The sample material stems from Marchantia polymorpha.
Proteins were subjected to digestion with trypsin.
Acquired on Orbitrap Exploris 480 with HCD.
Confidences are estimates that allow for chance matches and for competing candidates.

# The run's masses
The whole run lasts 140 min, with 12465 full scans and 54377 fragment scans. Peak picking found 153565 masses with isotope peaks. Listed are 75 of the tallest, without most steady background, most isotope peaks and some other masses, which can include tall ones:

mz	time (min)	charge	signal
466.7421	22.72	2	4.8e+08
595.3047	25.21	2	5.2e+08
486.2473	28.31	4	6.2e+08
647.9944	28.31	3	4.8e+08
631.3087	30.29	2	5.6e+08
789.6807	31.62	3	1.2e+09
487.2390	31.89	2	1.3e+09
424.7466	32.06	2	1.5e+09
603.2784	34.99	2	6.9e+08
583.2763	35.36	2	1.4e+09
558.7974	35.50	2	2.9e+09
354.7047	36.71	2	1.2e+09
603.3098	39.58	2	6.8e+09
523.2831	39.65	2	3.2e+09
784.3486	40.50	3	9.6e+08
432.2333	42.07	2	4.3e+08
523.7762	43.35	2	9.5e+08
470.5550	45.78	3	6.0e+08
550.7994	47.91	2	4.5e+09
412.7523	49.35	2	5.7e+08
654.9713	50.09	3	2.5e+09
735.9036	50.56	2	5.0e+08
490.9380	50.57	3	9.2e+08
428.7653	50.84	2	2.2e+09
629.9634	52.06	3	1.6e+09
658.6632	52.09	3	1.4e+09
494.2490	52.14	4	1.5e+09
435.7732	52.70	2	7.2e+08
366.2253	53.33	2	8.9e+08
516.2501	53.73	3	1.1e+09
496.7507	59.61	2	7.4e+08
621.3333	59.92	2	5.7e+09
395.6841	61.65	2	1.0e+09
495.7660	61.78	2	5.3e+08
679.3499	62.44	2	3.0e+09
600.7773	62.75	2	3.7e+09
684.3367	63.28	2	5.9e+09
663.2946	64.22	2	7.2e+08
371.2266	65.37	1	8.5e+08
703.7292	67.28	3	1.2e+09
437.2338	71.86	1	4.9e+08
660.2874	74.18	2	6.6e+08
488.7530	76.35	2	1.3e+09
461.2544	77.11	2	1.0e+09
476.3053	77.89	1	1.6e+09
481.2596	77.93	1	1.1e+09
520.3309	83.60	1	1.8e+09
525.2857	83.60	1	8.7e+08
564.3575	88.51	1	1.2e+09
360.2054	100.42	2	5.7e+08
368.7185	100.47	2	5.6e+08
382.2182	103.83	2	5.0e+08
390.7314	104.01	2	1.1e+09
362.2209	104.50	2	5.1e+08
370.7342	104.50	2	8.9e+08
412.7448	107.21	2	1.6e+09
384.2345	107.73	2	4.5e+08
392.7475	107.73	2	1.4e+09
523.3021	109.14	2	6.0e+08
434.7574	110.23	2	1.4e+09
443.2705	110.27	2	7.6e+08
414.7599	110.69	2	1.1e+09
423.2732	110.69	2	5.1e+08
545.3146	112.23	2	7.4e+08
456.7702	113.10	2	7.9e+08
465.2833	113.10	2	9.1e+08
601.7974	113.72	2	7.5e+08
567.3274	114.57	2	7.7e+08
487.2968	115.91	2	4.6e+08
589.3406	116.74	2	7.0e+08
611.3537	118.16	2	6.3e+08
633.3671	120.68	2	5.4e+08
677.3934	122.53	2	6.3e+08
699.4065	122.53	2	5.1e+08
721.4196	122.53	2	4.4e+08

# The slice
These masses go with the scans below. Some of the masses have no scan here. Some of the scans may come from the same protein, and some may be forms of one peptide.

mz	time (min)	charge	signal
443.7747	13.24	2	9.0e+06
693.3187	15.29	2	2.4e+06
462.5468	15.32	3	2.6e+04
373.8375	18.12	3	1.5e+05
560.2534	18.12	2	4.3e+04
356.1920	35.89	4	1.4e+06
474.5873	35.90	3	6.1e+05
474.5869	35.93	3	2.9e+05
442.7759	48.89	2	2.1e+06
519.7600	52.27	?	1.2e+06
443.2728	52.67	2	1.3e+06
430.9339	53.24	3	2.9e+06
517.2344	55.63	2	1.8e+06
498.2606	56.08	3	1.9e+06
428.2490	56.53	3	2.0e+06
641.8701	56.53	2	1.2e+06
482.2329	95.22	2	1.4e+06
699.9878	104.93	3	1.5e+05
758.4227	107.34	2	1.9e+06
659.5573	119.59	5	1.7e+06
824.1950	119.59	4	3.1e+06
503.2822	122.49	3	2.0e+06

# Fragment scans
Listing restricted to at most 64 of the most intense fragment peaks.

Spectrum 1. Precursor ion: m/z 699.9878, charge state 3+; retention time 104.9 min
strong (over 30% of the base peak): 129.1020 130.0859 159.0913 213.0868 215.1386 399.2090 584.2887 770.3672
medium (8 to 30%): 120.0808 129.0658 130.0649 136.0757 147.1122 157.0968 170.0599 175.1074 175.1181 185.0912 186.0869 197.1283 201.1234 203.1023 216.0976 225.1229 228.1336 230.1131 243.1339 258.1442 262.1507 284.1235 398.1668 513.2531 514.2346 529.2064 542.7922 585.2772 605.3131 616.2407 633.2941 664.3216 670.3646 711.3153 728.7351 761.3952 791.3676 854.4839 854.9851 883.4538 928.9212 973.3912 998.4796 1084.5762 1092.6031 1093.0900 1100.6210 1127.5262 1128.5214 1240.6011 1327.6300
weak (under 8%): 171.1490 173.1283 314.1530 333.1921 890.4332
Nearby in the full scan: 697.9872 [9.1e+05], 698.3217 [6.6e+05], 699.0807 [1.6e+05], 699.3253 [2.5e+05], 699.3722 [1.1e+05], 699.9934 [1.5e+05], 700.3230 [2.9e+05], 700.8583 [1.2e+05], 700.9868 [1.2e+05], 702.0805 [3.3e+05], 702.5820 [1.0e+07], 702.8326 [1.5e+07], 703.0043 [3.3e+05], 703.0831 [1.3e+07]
Annotated peaks: 175.1181 -> y1 | 262.1507 -> y2 | 399.2090 -> y3 | 513.2531 -> y4 | 584.2887 -> y5 | 770.3672 -> y6 | 883.4538 -> y7 | 998.4796 -> y8 | 1127.5262 -> y9 | 1240.6011 -> y10 | 1327.6300 -> y11 | 664.3216 -> y11++ | 243.1339 -> b2 | 225.1229 -> b2-H2O | 215.1386 -> a2 | 284.1235 -> int PDA | 398.1668 -> int PDAN | 529.2064 -> int PDANM | 616.2407 -> int PDANMS | 159.0913 -> immonium W | 1128.5214 -> y9 iso1
Putative peptide: ELPDANMSIEDLWANHSR
Match probability: 0.90
Runners-up: none
Protein: non-specific serine/threonine protein kinase (AXG93_2587s1380, A0A176WSA1)

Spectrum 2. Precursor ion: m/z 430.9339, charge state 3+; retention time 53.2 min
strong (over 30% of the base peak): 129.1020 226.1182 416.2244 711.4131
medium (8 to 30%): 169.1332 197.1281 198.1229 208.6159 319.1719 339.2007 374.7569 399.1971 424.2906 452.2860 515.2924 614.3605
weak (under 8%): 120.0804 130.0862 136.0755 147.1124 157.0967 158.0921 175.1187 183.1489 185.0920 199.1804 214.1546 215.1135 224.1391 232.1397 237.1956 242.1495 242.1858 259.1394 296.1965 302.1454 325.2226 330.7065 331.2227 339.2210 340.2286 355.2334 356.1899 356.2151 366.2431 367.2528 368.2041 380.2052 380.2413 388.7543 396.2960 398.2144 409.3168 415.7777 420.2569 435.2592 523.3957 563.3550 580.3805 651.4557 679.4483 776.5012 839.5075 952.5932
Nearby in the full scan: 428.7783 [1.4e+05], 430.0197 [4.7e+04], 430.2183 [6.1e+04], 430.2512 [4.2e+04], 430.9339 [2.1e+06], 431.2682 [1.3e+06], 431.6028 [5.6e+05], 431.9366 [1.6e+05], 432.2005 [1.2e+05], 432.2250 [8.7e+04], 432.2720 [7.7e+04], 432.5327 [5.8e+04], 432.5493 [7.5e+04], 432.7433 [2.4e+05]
Annotated peaks: 175.1187 -> y1 | 232.1397 -> y2 | 319.1719 -> y3 | 416.2244 -> y4 | 208.6159 -> y4++ | 515.2924 -> y5 | 614.3605 -> y6 | 711.4131 -> y7 | 839.5075 -> y8 | 420.2569 -> y8++ | 952.5932 -> y9 | 226.1182 -> b2 | 339.2007 -> b3 | 452.2860 -> b4 | 580.3805 -> b5 | 339.2210 -> b6++ | 776.5012 -> b7 | 388.7543 -> b7++ | 158.0921 -> y1-NH3 | 215.1135 -> y2-NH3 | 302.1454 -> y3-NH3 | 398.2144 -> y4-H2O | 399.1971 -> y4-NH3 | 435.2592 -> b4-NH3 | 563.3550 -> b5-NH3 | 330.7065 -> b6-NH3++ | 380.2413 -> b7-NH3++ | 198.1229 -> a2 | 424.2906 -> a4 | 157.0967 -> int PS-CO | 169.1332 -> int PV-CO | 185.0920 -> int PS | 197.1281 -> int PV | 214.1546 -> int QL-CO | 242.1495 -> int QL | 242.1858 -> int LK | 296.1965 -> int PVV | 325.2226 -> int KPV | 355.2334 -> int QLL
Putative peptide: PQLLKPVVPSGR
Match probability: 0.99
Runners-up: none
Protein: non-specific serine/threonine protein kinase (AXG93_2587s1380, A0A176WSA1)

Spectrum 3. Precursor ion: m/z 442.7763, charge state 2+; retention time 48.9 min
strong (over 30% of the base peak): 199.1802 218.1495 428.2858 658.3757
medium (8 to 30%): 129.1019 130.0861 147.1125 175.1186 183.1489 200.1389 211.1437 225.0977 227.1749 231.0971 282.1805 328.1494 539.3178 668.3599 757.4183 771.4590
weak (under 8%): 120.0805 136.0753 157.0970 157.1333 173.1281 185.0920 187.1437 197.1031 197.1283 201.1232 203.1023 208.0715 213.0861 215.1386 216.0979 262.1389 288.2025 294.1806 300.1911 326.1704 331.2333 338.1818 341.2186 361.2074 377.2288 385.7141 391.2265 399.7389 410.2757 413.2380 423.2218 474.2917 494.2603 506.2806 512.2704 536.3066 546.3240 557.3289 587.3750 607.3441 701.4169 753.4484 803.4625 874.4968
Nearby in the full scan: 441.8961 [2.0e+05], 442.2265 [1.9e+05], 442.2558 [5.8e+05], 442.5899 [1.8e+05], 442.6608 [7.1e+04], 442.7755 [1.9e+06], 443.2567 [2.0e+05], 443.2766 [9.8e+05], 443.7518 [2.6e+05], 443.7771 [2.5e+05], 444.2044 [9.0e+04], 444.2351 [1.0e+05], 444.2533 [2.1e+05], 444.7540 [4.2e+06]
Annotated peaks: 147.1125 -> y1 | 218.1495 -> y2 | 331.2333 -> y3 | 428.2858 -> y4 | 557.3289 -> y5 | 658.3757 -> y6 | 771.4590 -> y7 | 227.1749 -> b2 | 129.1019 -> y1-H2O | 130.0861 -> y1-NH3 | 200.1389 -> y2-H2O | 201.1232 -> y2-NH3 | 410.2757 -> y4-H2O | 539.3178 -> y5-H2O | 753.4484 -> y7-H2O | 377.2288 -> y7-H2O++ | 536.3066 -> b5-H2O | 199.1802 -> a2 | 183.1489 -> int PI-CO | 187.1437 -> int LT-CO | 197.1283 -> int LT-H2O | 203.1023 -> int TE-CO | 211.1437 -> int PI | 213.0861 -> int TE-H2O | 215.1386 -> int LT | 231.0971 -> int TE | 282.1805 -> int PIA | 328.1494 -> int TEP
Putative peptide: LLTEPIAK
Match probability: 0.99
Runners-up: none
Protein: non-specific serine/threonine protein kinase (AXG93_2587s1380, A0A176WSA1)

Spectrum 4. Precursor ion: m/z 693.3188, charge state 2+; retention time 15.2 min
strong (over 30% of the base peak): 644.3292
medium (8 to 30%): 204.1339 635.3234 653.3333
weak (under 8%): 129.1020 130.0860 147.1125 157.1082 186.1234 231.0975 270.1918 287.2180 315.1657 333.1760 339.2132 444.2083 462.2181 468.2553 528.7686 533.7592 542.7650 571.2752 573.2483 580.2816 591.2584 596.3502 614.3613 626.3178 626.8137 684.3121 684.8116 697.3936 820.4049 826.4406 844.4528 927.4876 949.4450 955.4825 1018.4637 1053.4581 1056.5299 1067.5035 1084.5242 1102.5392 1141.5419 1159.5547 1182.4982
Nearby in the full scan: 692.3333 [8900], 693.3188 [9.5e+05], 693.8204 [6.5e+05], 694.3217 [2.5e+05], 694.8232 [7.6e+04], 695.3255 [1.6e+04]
Annotated peaks: 147.1125 -> y1 | 204.1339 -> y2 | 333.1760 -> y3 | 462.2181 -> y4 | 591.2584 -> y5 | 820.4049 -> y7 | 949.4450 -> y8 | 270.1918 -> b2 | 1053.4581 -> b8 | 1182.4982 -> b9 | 129.1020 -> y1-H2O | 130.0860 -> y1-NH3 | 186.1234 -> y2-H2O | 315.1657 -> y3-H2O | 444.2083 -> y4-H2O | 573.2483 -> y5-H2O | 1018.4637 -> y9-H3PO4 | 339.2132 -> b3-H3PO4 | 468.2553 -> b4-H3PO4 | 596.3502 -> b5-H3PO4 | 697.3936 -> b6-H3PO4 | 826.4406 -> b7-H3PO4 | 955.4825 -> b8-H3PO4 | 1084.5242 -> b9-H3PO4 | 542.7650 -> b9-H3PO4++ | 1141.5419 -> b10-H3PO4 | 571.2752 -> b10-H3PO4++ | 644.3292 -> precursor-H3PO4++ | 684.3121 -> precursor-H2O++ | 231.0975 -> int TE | 684.8116 -> precursor-H2O++ iso1
Putative peptide: RLS[Phospho]EKTEEEGK
Match probability: 0.99
Runners-up: none
Protein: non-specific serine/threonine protein kinase (AXG93_2587s1380, A0A176WSA1)

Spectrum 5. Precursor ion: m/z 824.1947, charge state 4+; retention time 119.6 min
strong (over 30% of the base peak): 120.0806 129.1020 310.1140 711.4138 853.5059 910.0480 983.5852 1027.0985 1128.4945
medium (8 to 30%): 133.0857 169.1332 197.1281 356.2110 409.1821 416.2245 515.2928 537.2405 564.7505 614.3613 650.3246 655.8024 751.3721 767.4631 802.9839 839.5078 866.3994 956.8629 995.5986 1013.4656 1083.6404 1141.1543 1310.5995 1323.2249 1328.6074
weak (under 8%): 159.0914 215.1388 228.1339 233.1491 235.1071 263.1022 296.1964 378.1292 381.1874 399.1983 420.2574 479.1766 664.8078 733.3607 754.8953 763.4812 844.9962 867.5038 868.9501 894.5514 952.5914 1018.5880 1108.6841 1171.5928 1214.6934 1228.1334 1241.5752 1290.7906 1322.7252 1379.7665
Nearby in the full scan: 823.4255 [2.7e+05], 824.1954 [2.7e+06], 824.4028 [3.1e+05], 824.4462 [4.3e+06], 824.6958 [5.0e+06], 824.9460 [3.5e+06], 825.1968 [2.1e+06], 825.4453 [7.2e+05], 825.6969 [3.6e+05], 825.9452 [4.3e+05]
Relative to scan 2, this peptide measures about 2002.97 Da heavier. The peaks in common include that scan's y4, y5, y6, y7, y8, y8++ and y9.
Annotated peaks: 416.2245 -> y4 | 515.2928 -> y5 | 614.3613 -> y6 | 711.4138 -> y7 | 356.2110 -> y7++ | 839.5078 -> y8 | 420.2574 -> y8++ | 952.5914 -> y9 | 1290.7906 -> y12 | 767.4631 -> y14++ | 802.9839 -> y15++ | 853.5059 -> y16++ | 910.0480 -> y17++ | 983.5852 -> y18++ | 1027.0985 -> y19++ | 1083.6404 -> y20++ | 1141.1543 -> y21++ | 1214.6934 -> y22++ | 1322.7252 -> y24++ | 310.1140 -> b3 | 409.1821 -> b4 | 537.2405 -> b5 | 650.3246 -> b6 | 751.3721 -> b7 | 866.3994 -> b8 | 1013.4656 -> b9 | 1128.4945 -> b10 | 564.7505 -> b10++ | 1241.5752 -> b11 | 1328.6074 -> b12 | 664.8078 -> b12++ | 1171.5928 -> b21++ | 1228.1334 -> b22++ | 399.1983 -> y4-NH3 | 844.9962 -> y16-NH3++ | 1018.5880 -> y19-NH3++ | 733.3607 -> b7-H2O | 1310.5995 -> b12-H2O | 655.8024 -> b12-H2O++ | 381.1874 -> a4 | 169.1332 -> int PV-CO | 197.1281 -> int PV | 215.1388 -> int LT | 228.1339 -> int VQ | 235.1071 -> int SF | 263.1022 -> int DF | 296.1964 -> int PVV | 378.1292 -> int DFD | 479.1766 -> int TDFD | 120.0806 -> immonium F | 1323.2249 -> y24++ iso1
Putative peptide: DGHVQLTDFDLSFLTASRPQLLKPVVPSGR
Match probability: 0.99
Runners-up: none
Protein: non-specific serine/threonine protein kinase (AXG93_2587s1380, A0A176WSA1)

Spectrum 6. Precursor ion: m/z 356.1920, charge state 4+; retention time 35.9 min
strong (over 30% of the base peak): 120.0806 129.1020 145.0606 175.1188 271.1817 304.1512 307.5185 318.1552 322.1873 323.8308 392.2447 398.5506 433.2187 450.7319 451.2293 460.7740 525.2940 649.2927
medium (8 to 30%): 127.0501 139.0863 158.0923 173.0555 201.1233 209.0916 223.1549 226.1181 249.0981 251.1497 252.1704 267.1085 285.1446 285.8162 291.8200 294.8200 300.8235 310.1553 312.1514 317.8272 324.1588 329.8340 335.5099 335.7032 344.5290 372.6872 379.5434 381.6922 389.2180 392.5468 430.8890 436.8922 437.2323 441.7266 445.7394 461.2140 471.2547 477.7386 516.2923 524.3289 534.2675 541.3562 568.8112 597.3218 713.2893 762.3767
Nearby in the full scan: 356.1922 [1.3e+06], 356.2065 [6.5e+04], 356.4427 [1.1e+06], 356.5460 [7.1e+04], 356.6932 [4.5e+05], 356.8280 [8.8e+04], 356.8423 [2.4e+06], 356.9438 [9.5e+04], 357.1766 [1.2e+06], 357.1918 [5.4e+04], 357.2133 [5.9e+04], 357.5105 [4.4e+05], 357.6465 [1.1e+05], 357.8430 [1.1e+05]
Annotated peaks: 175.1188 -> y1 | 541.3562 -> y4 | 271.1817 -> y4++ | 335.7032 -> y5++ | 392.2447 -> y6++ | 460.7740 -> y7++ | 307.5185 -> y7+++ | 525.2940 -> y8++ | 568.8112 -> y9++ | 379.5434 -> y9+++ | 597.3218 -> y10++ | 398.5506 -> y10+++ | 436.8922 -> y11+++ | 158.0923 -> y1-NH3 | 524.3289 -> y4-NH3 | 516.2923 -> y8-H2O++ | 201.1233 -> a2
Putative peptide: LDGSEHIEPIRR
Match probability: 0.99
Runners-up: none
Protein: non-specific serine/threonine protein kinase (AXG93_2587s1380, A0A176WSA1)

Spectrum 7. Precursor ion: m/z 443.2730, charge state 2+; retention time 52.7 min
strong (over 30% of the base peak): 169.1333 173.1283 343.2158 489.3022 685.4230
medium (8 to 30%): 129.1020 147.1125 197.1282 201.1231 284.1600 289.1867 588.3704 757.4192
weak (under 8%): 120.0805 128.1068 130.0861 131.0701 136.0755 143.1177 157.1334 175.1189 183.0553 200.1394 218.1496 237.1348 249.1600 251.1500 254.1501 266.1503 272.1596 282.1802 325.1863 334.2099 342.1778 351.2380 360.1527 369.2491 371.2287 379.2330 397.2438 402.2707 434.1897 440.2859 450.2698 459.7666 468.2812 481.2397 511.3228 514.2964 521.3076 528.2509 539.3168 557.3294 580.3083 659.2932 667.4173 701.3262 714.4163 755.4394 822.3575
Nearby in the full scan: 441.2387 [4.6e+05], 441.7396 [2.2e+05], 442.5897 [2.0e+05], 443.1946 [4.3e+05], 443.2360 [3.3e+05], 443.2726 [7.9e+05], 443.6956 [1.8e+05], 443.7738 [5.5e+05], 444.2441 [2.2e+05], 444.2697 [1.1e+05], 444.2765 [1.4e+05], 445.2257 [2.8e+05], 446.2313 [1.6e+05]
Annotated peaks: 147.1125 -> y1 | 218.1496 -> y2 | 289.1867 -> y3 | 402.2707 -> y4 | 489.3022 -> y5 | 588.3704 -> y6 | 685.4230 -> y7 | 343.2158 -> y7++ | 201.1231 -> b2 | 397.2438 -> b4 | 129.1020 -> y1-H2O | 130.0861 -> y1-NH3 | 200.1394 -> y2-H2O | 272.1596 -> y3-NH3 | 667.4173 -> y7-H2O | 334.2099 -> y7-H2O++ | 379.2330 -> b4-H2O | 173.1283 -> a2 | 369.2491 -> a4 | 169.1333 -> int PV-CO | 197.1282 -> int PV | 266.1503 -> int PVS-H2O | 284.1600 -> int PVS | 371.2287 -> int VSLA | 468.2812 -> int PVSLA | 539.3168 -> int PVSLAA
Putative peptide: SIPVSLAAK
Match probability: 0.99
Runners-up: none
Protein: non-specific serine/threonine protein kinase (AXG93_2587s1380, A0A176WSA1)

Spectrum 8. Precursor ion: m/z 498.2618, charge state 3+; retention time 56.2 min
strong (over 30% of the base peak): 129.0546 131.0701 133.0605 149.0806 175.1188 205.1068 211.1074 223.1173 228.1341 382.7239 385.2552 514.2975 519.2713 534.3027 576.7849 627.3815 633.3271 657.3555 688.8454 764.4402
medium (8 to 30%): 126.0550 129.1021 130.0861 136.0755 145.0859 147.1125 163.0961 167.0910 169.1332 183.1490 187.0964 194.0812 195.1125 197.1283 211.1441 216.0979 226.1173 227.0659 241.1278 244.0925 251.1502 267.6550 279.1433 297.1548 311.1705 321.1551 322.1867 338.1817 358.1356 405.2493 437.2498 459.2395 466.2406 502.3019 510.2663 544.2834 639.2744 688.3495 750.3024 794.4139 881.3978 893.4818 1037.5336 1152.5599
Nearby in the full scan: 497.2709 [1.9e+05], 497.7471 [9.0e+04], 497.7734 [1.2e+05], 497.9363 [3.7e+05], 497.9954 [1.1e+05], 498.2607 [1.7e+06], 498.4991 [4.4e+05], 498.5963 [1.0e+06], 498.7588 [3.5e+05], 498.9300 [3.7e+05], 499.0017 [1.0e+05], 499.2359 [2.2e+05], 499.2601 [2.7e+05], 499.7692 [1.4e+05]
Annotated peaks: 175.1188 -> y1 | 385.2552 -> y3 | 514.2975 -> y4 | 627.3815 -> y5 | 764.4402 -> y6 | 382.7239 -> y6++ | 893.4818 -> y7 | 1037.5336 -> y9 | 519.2713 -> y9++ | 1152.5599 -> y10 | 576.7849 -> y10++ | 633.3271 -> y11++ | 228.1341 -> b2 | 510.2663 -> y9-H2O++ | 688.3495 -> y12-H2O++ | 688.8454 -> y12-NH3++ | 211.1074 -> b2-NH3 | 183.1490 -> int PI-CO | 211.1441 -> int PI | 251.1502 -> int HI
Putative peptide: VQLDGSEHIEPIR
Match probability: 0.99
Runners-up: none
Protein: non-specific serine/threonine protein kinase (AXG93_2587s1380, A0A176WSA1)

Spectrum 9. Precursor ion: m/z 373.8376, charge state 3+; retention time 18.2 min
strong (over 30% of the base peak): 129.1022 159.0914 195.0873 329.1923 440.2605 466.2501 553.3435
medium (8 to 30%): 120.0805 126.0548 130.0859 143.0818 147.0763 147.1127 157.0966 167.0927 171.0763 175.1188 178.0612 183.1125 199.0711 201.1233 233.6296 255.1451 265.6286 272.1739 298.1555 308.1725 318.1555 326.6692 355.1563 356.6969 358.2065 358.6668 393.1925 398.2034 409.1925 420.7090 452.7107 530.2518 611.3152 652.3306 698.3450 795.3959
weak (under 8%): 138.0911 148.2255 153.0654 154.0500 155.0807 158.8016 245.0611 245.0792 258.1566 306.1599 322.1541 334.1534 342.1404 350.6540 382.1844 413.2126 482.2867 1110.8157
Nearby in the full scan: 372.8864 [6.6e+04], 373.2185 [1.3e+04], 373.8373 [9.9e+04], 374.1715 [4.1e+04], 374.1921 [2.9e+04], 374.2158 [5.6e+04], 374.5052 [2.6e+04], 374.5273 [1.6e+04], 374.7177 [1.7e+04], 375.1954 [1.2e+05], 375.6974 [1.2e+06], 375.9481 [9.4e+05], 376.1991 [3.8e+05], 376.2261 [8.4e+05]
Annotated peaks: 175.1188 -> y1 | 322.1541 -> y2 | 393.1925 -> y3 | 530.2518 -> y4 | 265.6286 -> y4++ | 358.6668 -> y5++ | 409.1925 -> y6++ | 452.7107 -> y7++ | 258.1566 -> y2-CH4SO | 153.0654 -> y2-NH3++ | 329.1923 -> y3-CH4SO | 466.2501 -> y4-CH4SO | 233.6296 -> y4-CH4SO++ | 652.3306 -> y5-CH4SO | 326.6692 -> y5-CH4SO++ | 420.7090 -> y7-CH4SO++ | 199.0711 -> b2-NH3 | 355.1563 -> b6-H2O++ | 159.0914 -> immonium W
Putative peptide: QSSTWHAM[Oxidation]R
Match probability: 0.99
Runners-up: none
Protein: non-specific serine/threonine protein kinase (AXG93_2587s1380, A0A176WSA1)

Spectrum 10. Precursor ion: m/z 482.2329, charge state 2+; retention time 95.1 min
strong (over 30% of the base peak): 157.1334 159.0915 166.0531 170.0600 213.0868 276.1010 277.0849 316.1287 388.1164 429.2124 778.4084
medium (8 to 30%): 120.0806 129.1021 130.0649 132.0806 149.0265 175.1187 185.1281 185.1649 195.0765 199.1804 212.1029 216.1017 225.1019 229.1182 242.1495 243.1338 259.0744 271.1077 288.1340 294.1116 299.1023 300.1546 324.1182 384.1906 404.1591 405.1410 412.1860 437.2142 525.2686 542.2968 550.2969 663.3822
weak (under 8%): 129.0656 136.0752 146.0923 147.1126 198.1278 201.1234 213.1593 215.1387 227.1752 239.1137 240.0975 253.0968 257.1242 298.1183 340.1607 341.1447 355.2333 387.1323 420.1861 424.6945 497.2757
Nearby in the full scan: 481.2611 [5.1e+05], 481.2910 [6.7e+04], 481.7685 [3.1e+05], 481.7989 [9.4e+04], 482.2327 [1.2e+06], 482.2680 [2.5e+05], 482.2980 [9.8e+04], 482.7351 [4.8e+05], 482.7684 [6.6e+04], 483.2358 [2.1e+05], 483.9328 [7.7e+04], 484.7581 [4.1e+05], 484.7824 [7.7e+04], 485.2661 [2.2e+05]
Annotated peaks: none made
Putative peptide: unidentified

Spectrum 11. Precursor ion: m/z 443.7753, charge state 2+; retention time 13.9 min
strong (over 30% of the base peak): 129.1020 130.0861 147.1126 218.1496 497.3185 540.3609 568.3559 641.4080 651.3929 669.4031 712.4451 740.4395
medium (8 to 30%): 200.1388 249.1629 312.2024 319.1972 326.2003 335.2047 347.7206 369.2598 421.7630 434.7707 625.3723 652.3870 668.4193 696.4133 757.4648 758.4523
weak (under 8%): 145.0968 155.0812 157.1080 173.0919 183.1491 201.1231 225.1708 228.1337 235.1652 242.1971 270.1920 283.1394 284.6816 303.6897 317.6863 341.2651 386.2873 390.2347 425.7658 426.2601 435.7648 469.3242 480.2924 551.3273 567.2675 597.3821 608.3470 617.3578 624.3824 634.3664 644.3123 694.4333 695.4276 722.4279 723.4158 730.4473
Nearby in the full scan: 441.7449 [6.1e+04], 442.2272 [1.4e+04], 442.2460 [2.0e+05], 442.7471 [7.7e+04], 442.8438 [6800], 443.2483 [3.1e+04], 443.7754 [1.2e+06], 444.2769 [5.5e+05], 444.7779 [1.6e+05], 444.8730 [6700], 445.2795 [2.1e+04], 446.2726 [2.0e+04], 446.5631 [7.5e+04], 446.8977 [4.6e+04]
Annotated peaks: 147.1126 -> y1 | 218.1496 -> y2 | 319.1972 -> y3 | 390.2347 -> y4 | 617.3578 -> y6 | 730.4473 -> y7 | 270.1920 -> b2 | 369.2598 -> b3 | 497.3185 -> b4 | 249.1629 -> b4++ | 568.3559 -> b5 | 284.6816 -> b5++ | 669.4031 -> b6 | 335.2047 -> b6++ | 740.4395 -> b7 | 129.1020 -> y1-H2O | 130.0861 -> y1-NH3 | 200.1388 -> y2-H2O | 201.1231 -> y2-NH3 | 480.2924 -> b4-NH3 | 551.3273 -> b5-NH3 | 651.3929 -> b6-H2O | 326.2003 -> b6-H2O++ | 722.4279 -> b7-H2O | 723.4158 -> b7-NH3 | 242.1971 -> a2 | 341.2651 -> a3 | 469.3242 -> a4 | 540.3609 -> a5 | 641.4080 -> a6 | 712.4451 -> a7 | 434.7707 -> precursor-H2O++ | 145.0968 -> int AT-CO | 155.0812 -> int AT-H2O | 173.0919 -> int AT | 228.1337 -> int VQ
Putative peptide: RIVQATAK
Match probability: 0.99
Runners-up: none
Protein: non-specific serine/threonine protein kinase (AXG93_2587s1380, A0A176WSA1)

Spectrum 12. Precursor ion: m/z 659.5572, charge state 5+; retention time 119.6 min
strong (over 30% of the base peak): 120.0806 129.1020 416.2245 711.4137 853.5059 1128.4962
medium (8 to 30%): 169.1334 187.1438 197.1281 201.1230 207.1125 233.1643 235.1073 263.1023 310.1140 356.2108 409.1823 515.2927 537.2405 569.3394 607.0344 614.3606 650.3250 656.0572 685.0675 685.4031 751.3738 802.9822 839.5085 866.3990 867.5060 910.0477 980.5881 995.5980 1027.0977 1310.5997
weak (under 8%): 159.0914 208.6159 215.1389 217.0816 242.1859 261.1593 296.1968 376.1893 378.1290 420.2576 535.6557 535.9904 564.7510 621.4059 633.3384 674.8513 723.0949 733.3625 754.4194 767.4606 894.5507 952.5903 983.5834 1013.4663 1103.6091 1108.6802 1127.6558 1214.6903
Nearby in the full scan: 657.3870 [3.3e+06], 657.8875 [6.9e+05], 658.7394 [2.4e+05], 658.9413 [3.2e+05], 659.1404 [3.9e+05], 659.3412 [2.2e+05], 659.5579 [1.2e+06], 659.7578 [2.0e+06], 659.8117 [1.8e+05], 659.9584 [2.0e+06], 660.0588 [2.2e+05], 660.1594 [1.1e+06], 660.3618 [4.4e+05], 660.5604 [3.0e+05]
Same neutral mass as scan 5, in a different charge state and at about the same time. Recurring here: that scan's y9, y14++, y15++, y16++, y17++, y18++, y19++ and y22++.
Annotated peaks: 416.2245 -> y4 | 208.6159 -> y4++ | 515.2927 -> y5 | 614.3606 -> y6 | 711.4137 -> y7 | 356.2108 -> y7++ | 839.5085 -> y8 | 420.2576 -> y8++ | 952.5903 -> y9 | 767.4606 -> y14++ | 802.9822 -> y15++ | 535.6557 -> y15+++ | 853.5059 -> y16++ | 569.3394 -> y16+++ | 910.0477 -> y17++ | 607.0344 -> y17+++ | 983.5834 -> y18++ | 656.0572 -> y18+++ | 1027.0977 -> y19++ | 685.0675 -> y19+++ | 1214.6903 -> y22++ | 310.1140 -> b3 | 409.1823 -> b4 | 537.2405 -> b5 | 650.3250 -> b6 | 751.3738 -> b7 | 376.1893 -> b7++ | 866.3990 -> b8 | 1013.4663 -> b9 | 1128.4962 -> b10 | 564.7510 -> b10++ | 733.3625 -> b7-H2O | 1310.5997 -> b12-H2O | 169.1334 -> int PV-CO | 187.1438 -> int LT-CO | 197.1281 -> int PV | 201.1230 -> int LS | 207.1125 -> int SF-CO | 215.1389 -> int LT | 217.0816 -> int TD | 233.1643 -> int FL-CO | 235.1073 -> int SF | 242.1859 -> int LK | 261.1593 -> int FL | 263.1023 -> int DF | 296.1968 -> int PVV | 378.1290 -> int DFD | 120.0806 -> immonium F | 535.9904 -> y15+++ iso1 | 685.4031 -> y19+++ iso1
Putative peptide: DGHVQLTDFDLSFLTASRPQLLKPVVPSGR
Match probability: 0.99
Runners-up: none
Protein: non-specific serine/threonine protein kinase (AXG93_2587s1380, A0A176WSA1)

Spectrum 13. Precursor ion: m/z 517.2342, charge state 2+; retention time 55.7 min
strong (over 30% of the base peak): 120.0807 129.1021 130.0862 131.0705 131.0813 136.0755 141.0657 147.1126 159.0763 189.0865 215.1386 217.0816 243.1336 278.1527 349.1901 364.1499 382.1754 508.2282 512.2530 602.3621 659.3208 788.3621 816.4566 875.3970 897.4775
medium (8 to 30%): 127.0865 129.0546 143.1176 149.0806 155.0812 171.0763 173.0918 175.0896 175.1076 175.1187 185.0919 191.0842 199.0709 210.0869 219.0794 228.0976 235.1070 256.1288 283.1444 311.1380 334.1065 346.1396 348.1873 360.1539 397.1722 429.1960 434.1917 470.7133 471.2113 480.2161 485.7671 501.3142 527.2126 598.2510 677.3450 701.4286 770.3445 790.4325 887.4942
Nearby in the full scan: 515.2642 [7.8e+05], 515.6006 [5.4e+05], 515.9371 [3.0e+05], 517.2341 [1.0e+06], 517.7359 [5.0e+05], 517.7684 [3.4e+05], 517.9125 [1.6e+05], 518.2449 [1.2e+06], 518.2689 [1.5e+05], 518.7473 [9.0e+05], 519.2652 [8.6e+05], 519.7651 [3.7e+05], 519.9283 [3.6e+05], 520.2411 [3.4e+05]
Annotated peaks: 147.1126 -> y1 | 278.1527 -> y2 | 349.1901 -> y3 | 512.2530 -> y4 | 659.3208 -> y5 | 788.3621 -> y6 | 875.3970 -> y7 | 159.0763 -> b2 | 129.1021 -> y1-H2O | 130.0862 -> y1-NH3 | 429.1960 -> y7-H2O++ | 480.2161 -> y8-NH3++ | 141.0657 -> b2-H2O | 228.0976 -> b3-H2O | 131.0813 -> a2 | 508.2282 -> precursor-H2O++ | 171.0763 -> int TS-H2O | 189.0865 -> int TS | 199.0709 -> int SE-H2O | 217.0816 -> int SE | 235.1070 -> int YA | 283.1444 -> int FY-CO | 311.1380 -> int FY | 346.1396 -> int SEF-H2O | 364.1499 -> int SEF | 382.1754 -> int FYA | 527.2126 -> int SEFY | 120.0807 -> immonium F | 136.0755 -> immonium Y
Putative peptide: GTSEFYAMK
Match probability: 0.99
Runners-up: none
Protein: non-specific serine/threonine protein kinase (AXG93_2587s1380, A0A176WSA1)

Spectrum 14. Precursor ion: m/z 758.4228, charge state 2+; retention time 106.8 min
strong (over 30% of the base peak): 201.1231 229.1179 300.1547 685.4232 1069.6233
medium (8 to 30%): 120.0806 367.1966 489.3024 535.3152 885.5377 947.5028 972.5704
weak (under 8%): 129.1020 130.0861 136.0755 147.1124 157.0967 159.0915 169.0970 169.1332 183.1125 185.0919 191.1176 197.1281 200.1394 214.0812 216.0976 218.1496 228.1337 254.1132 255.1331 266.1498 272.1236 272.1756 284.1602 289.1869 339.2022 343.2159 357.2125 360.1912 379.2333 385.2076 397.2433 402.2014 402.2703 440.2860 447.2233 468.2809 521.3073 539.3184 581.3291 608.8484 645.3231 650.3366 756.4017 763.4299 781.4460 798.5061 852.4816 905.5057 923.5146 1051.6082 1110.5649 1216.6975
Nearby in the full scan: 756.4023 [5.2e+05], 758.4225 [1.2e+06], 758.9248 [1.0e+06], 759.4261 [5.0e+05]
Relative to scan 7, the neutral mass is about 630.30 Da heavier. The peaks in common include scan 7's y1, y2, y3, y4, y5, y7 and y7++.
Annotated peaks: 147.1124 -> y1 | 218.1496 -> y2 | 289.1869 -> y3 | 402.2703 -> y4 | 489.3024 -> y5 | 685.4232 -> y7 | 343.2159 -> y7++ | 798.5061 -> y8 | 885.5377 -> y9 | 972.5704 -> y10 | 1069.6233 -> y11 | 535.3152 -> y11++ | 1216.6975 -> y12 | 608.8484 -> y12++ | 229.1179 -> b2 | 300.1547 -> b3 | 447.2233 -> b4 | 129.1020 -> y1-H2O | 130.0861 -> y1-NH3 | 200.1394 -> y2-H2O | 1051.6082 -> y11-H2O | 201.1231 -> a2 | 157.0967 -> int PS-CO | 169.1332 -> int PV-CO | 185.0919 -> int PS | 197.1281 -> int PV | 254.1132 -> int PSS-H2O | 266.1498 -> int PVS-H2O | 272.1236 -> int PSS | 284.1602 -> int PVS | 385.2076 -> int PSSI | 397.2433 -> int SIPV | 468.2809 -> int PVSLA | 539.3184 -> int PVSLAA | 581.3291 -> int PSSIPV | 120.0806 -> immonium F
Putative peptide: DLAFPSSIPVSLAAK
Match probability: 0.99
Runners-up: none
Protein: non-specific serine/threonine protein kinase (AXG93_2587s1380, A0A176WSA1)

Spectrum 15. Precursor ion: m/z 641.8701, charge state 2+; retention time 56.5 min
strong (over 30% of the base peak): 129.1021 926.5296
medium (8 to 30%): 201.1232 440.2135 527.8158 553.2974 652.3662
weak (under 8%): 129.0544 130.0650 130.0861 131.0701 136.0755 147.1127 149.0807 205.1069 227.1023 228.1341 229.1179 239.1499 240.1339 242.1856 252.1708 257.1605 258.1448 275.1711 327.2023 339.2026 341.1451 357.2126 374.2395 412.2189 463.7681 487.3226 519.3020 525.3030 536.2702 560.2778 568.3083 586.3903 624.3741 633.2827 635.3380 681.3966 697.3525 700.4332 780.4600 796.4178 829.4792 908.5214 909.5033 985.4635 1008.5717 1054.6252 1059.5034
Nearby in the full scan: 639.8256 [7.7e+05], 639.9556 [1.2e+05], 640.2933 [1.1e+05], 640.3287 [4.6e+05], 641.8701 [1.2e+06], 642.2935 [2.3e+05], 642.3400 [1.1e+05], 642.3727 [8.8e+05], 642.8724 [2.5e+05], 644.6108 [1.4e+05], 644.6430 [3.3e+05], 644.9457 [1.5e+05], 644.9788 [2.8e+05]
Annotated peaks: 147.1127 -> y1 | 275.1711 -> y2 | 374.2395 -> y3 | 487.3226 -> y4 | 586.3903 -> y5 | 700.4332 -> y6 | 829.4792 -> y7 | 926.5296 -> y8 | 463.7681 -> y8++ | 1054.6252 -> y9 | 527.8158 -> y9++ | 229.1179 -> b2 | 357.2126 -> b3 | 697.3525 -> b6 | 796.4178 -> b7 | 909.5033 -> b8 | 1008.5717 -> b9 | 129.1021 -> y1-H2O | 130.0861 -> y1-NH3 | 257.1605 -> y2-H2O | 258.1448 -> y2-NH3 | 908.5214 -> y8-H2O | 519.3020 -> y9-NH3++ | 339.2026 -> b3-H2O | 201.1232 -> a2 | 227.1023 -> int PE | 228.1341 -> int VQ | 242.1856 -> int LK | 327.2023 -> int NVL | 341.1451 -> int PEN | 440.2135 -> int PENV | 553.2974 -> int PENVL | 652.3662 -> int PENVLV
Putative peptide: DLKPENVLVQK
Match probability: 0.99
Runners-up: none
Protein: non-specific serine/threonine protein kinase (AXG93_2587s1380, A0A176WSA1)

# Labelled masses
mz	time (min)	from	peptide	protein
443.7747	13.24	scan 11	RIVQATAK	non-specific serine/threonine protein kinase (A0A176WSA1)
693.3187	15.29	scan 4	RLS[Phospho]EKTEEEGK	non-specific serine/threonine protein kinase (A0A176WSA1)
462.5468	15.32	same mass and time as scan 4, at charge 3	RLS[Phospho]EKTEEEGK	non-specific serine/threonine protein kinase (A0A176WSA1)
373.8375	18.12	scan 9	QSSTWHAM[Oxidation]R	non-specific serine/threonine protein kinase (A0A176WSA1)
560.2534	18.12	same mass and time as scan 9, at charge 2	QSSTWHAM[Oxidation]R	non-specific serine/threonine protein kinase (A0A176WSA1)
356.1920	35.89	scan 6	LDGSEHIEPIRR	non-specific serine/threonine protein kinase (A0A176WSA1)
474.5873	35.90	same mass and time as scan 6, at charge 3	LDGSEHIEPIRR	non-specific serine/threonine protein kinase (A0A176WSA1)
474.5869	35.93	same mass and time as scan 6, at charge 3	LDGSEHIEPIRR	non-specific serine/threonine protein kinase (A0A176WSA1)
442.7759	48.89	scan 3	LLTEPIAK	non-specific serine/threonine protein kinase (A0A176WSA1)
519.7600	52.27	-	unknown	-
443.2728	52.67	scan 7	SIPVSLAAK	non-specific serine/threonine protein kinase (A0A176WSA1)
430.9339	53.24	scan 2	PQLLKPVVPSGR	non-specific serine/threonine protein kinase (A0A176WSA1)
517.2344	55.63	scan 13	GTSEFYAMK	non-specific serine/threonine protein kinase (A0A176WSA1)
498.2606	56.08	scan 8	VQLDGSEHIEPIR	non-specific serine/threonine protein kinase (A0A176WSA1)
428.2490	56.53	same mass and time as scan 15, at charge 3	DLKPENVLVQK	non-specific serine/threonine protein kinase (A0A176WSA1)
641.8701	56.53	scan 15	DLKPENVLVQK	non-specific serine/threonine protein kinase (A0A176WSA1)
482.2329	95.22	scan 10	unknown	-
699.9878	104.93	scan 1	ELPDANMSIEDLWANHSR	non-specific serine/threonine protein kinase (A0A176WSA1)
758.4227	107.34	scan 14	DLAFPSSIPVSLAAK	non-specific serine/threonine protein kinase (A0A176WSA1)
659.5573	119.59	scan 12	DGHVQLTDFDLSFLTASRPQLLKPVVPSGR	non-specific serine/threonine protein kinase (A0A176WSA1)
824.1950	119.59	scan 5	DGHVQLTDFDLSFLTASRPQLLKPVVPSGR	non-specific serine/threonine protein kinase (A0A176WSA1)
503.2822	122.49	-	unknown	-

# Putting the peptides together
- Scans 1, 2, 3, 4, 5, 6, 7, 8, 9, 11, 12, 13, 14 and 15: 13 peptides of non-specific serine/threonine protein kinase (AXG93_2587s1380, A0A176WSA1). These scans cover residues 690-722, 730-747, 757-765, 800-808, 904-944, 957-964 and 1024-1038 of its 1115 residues.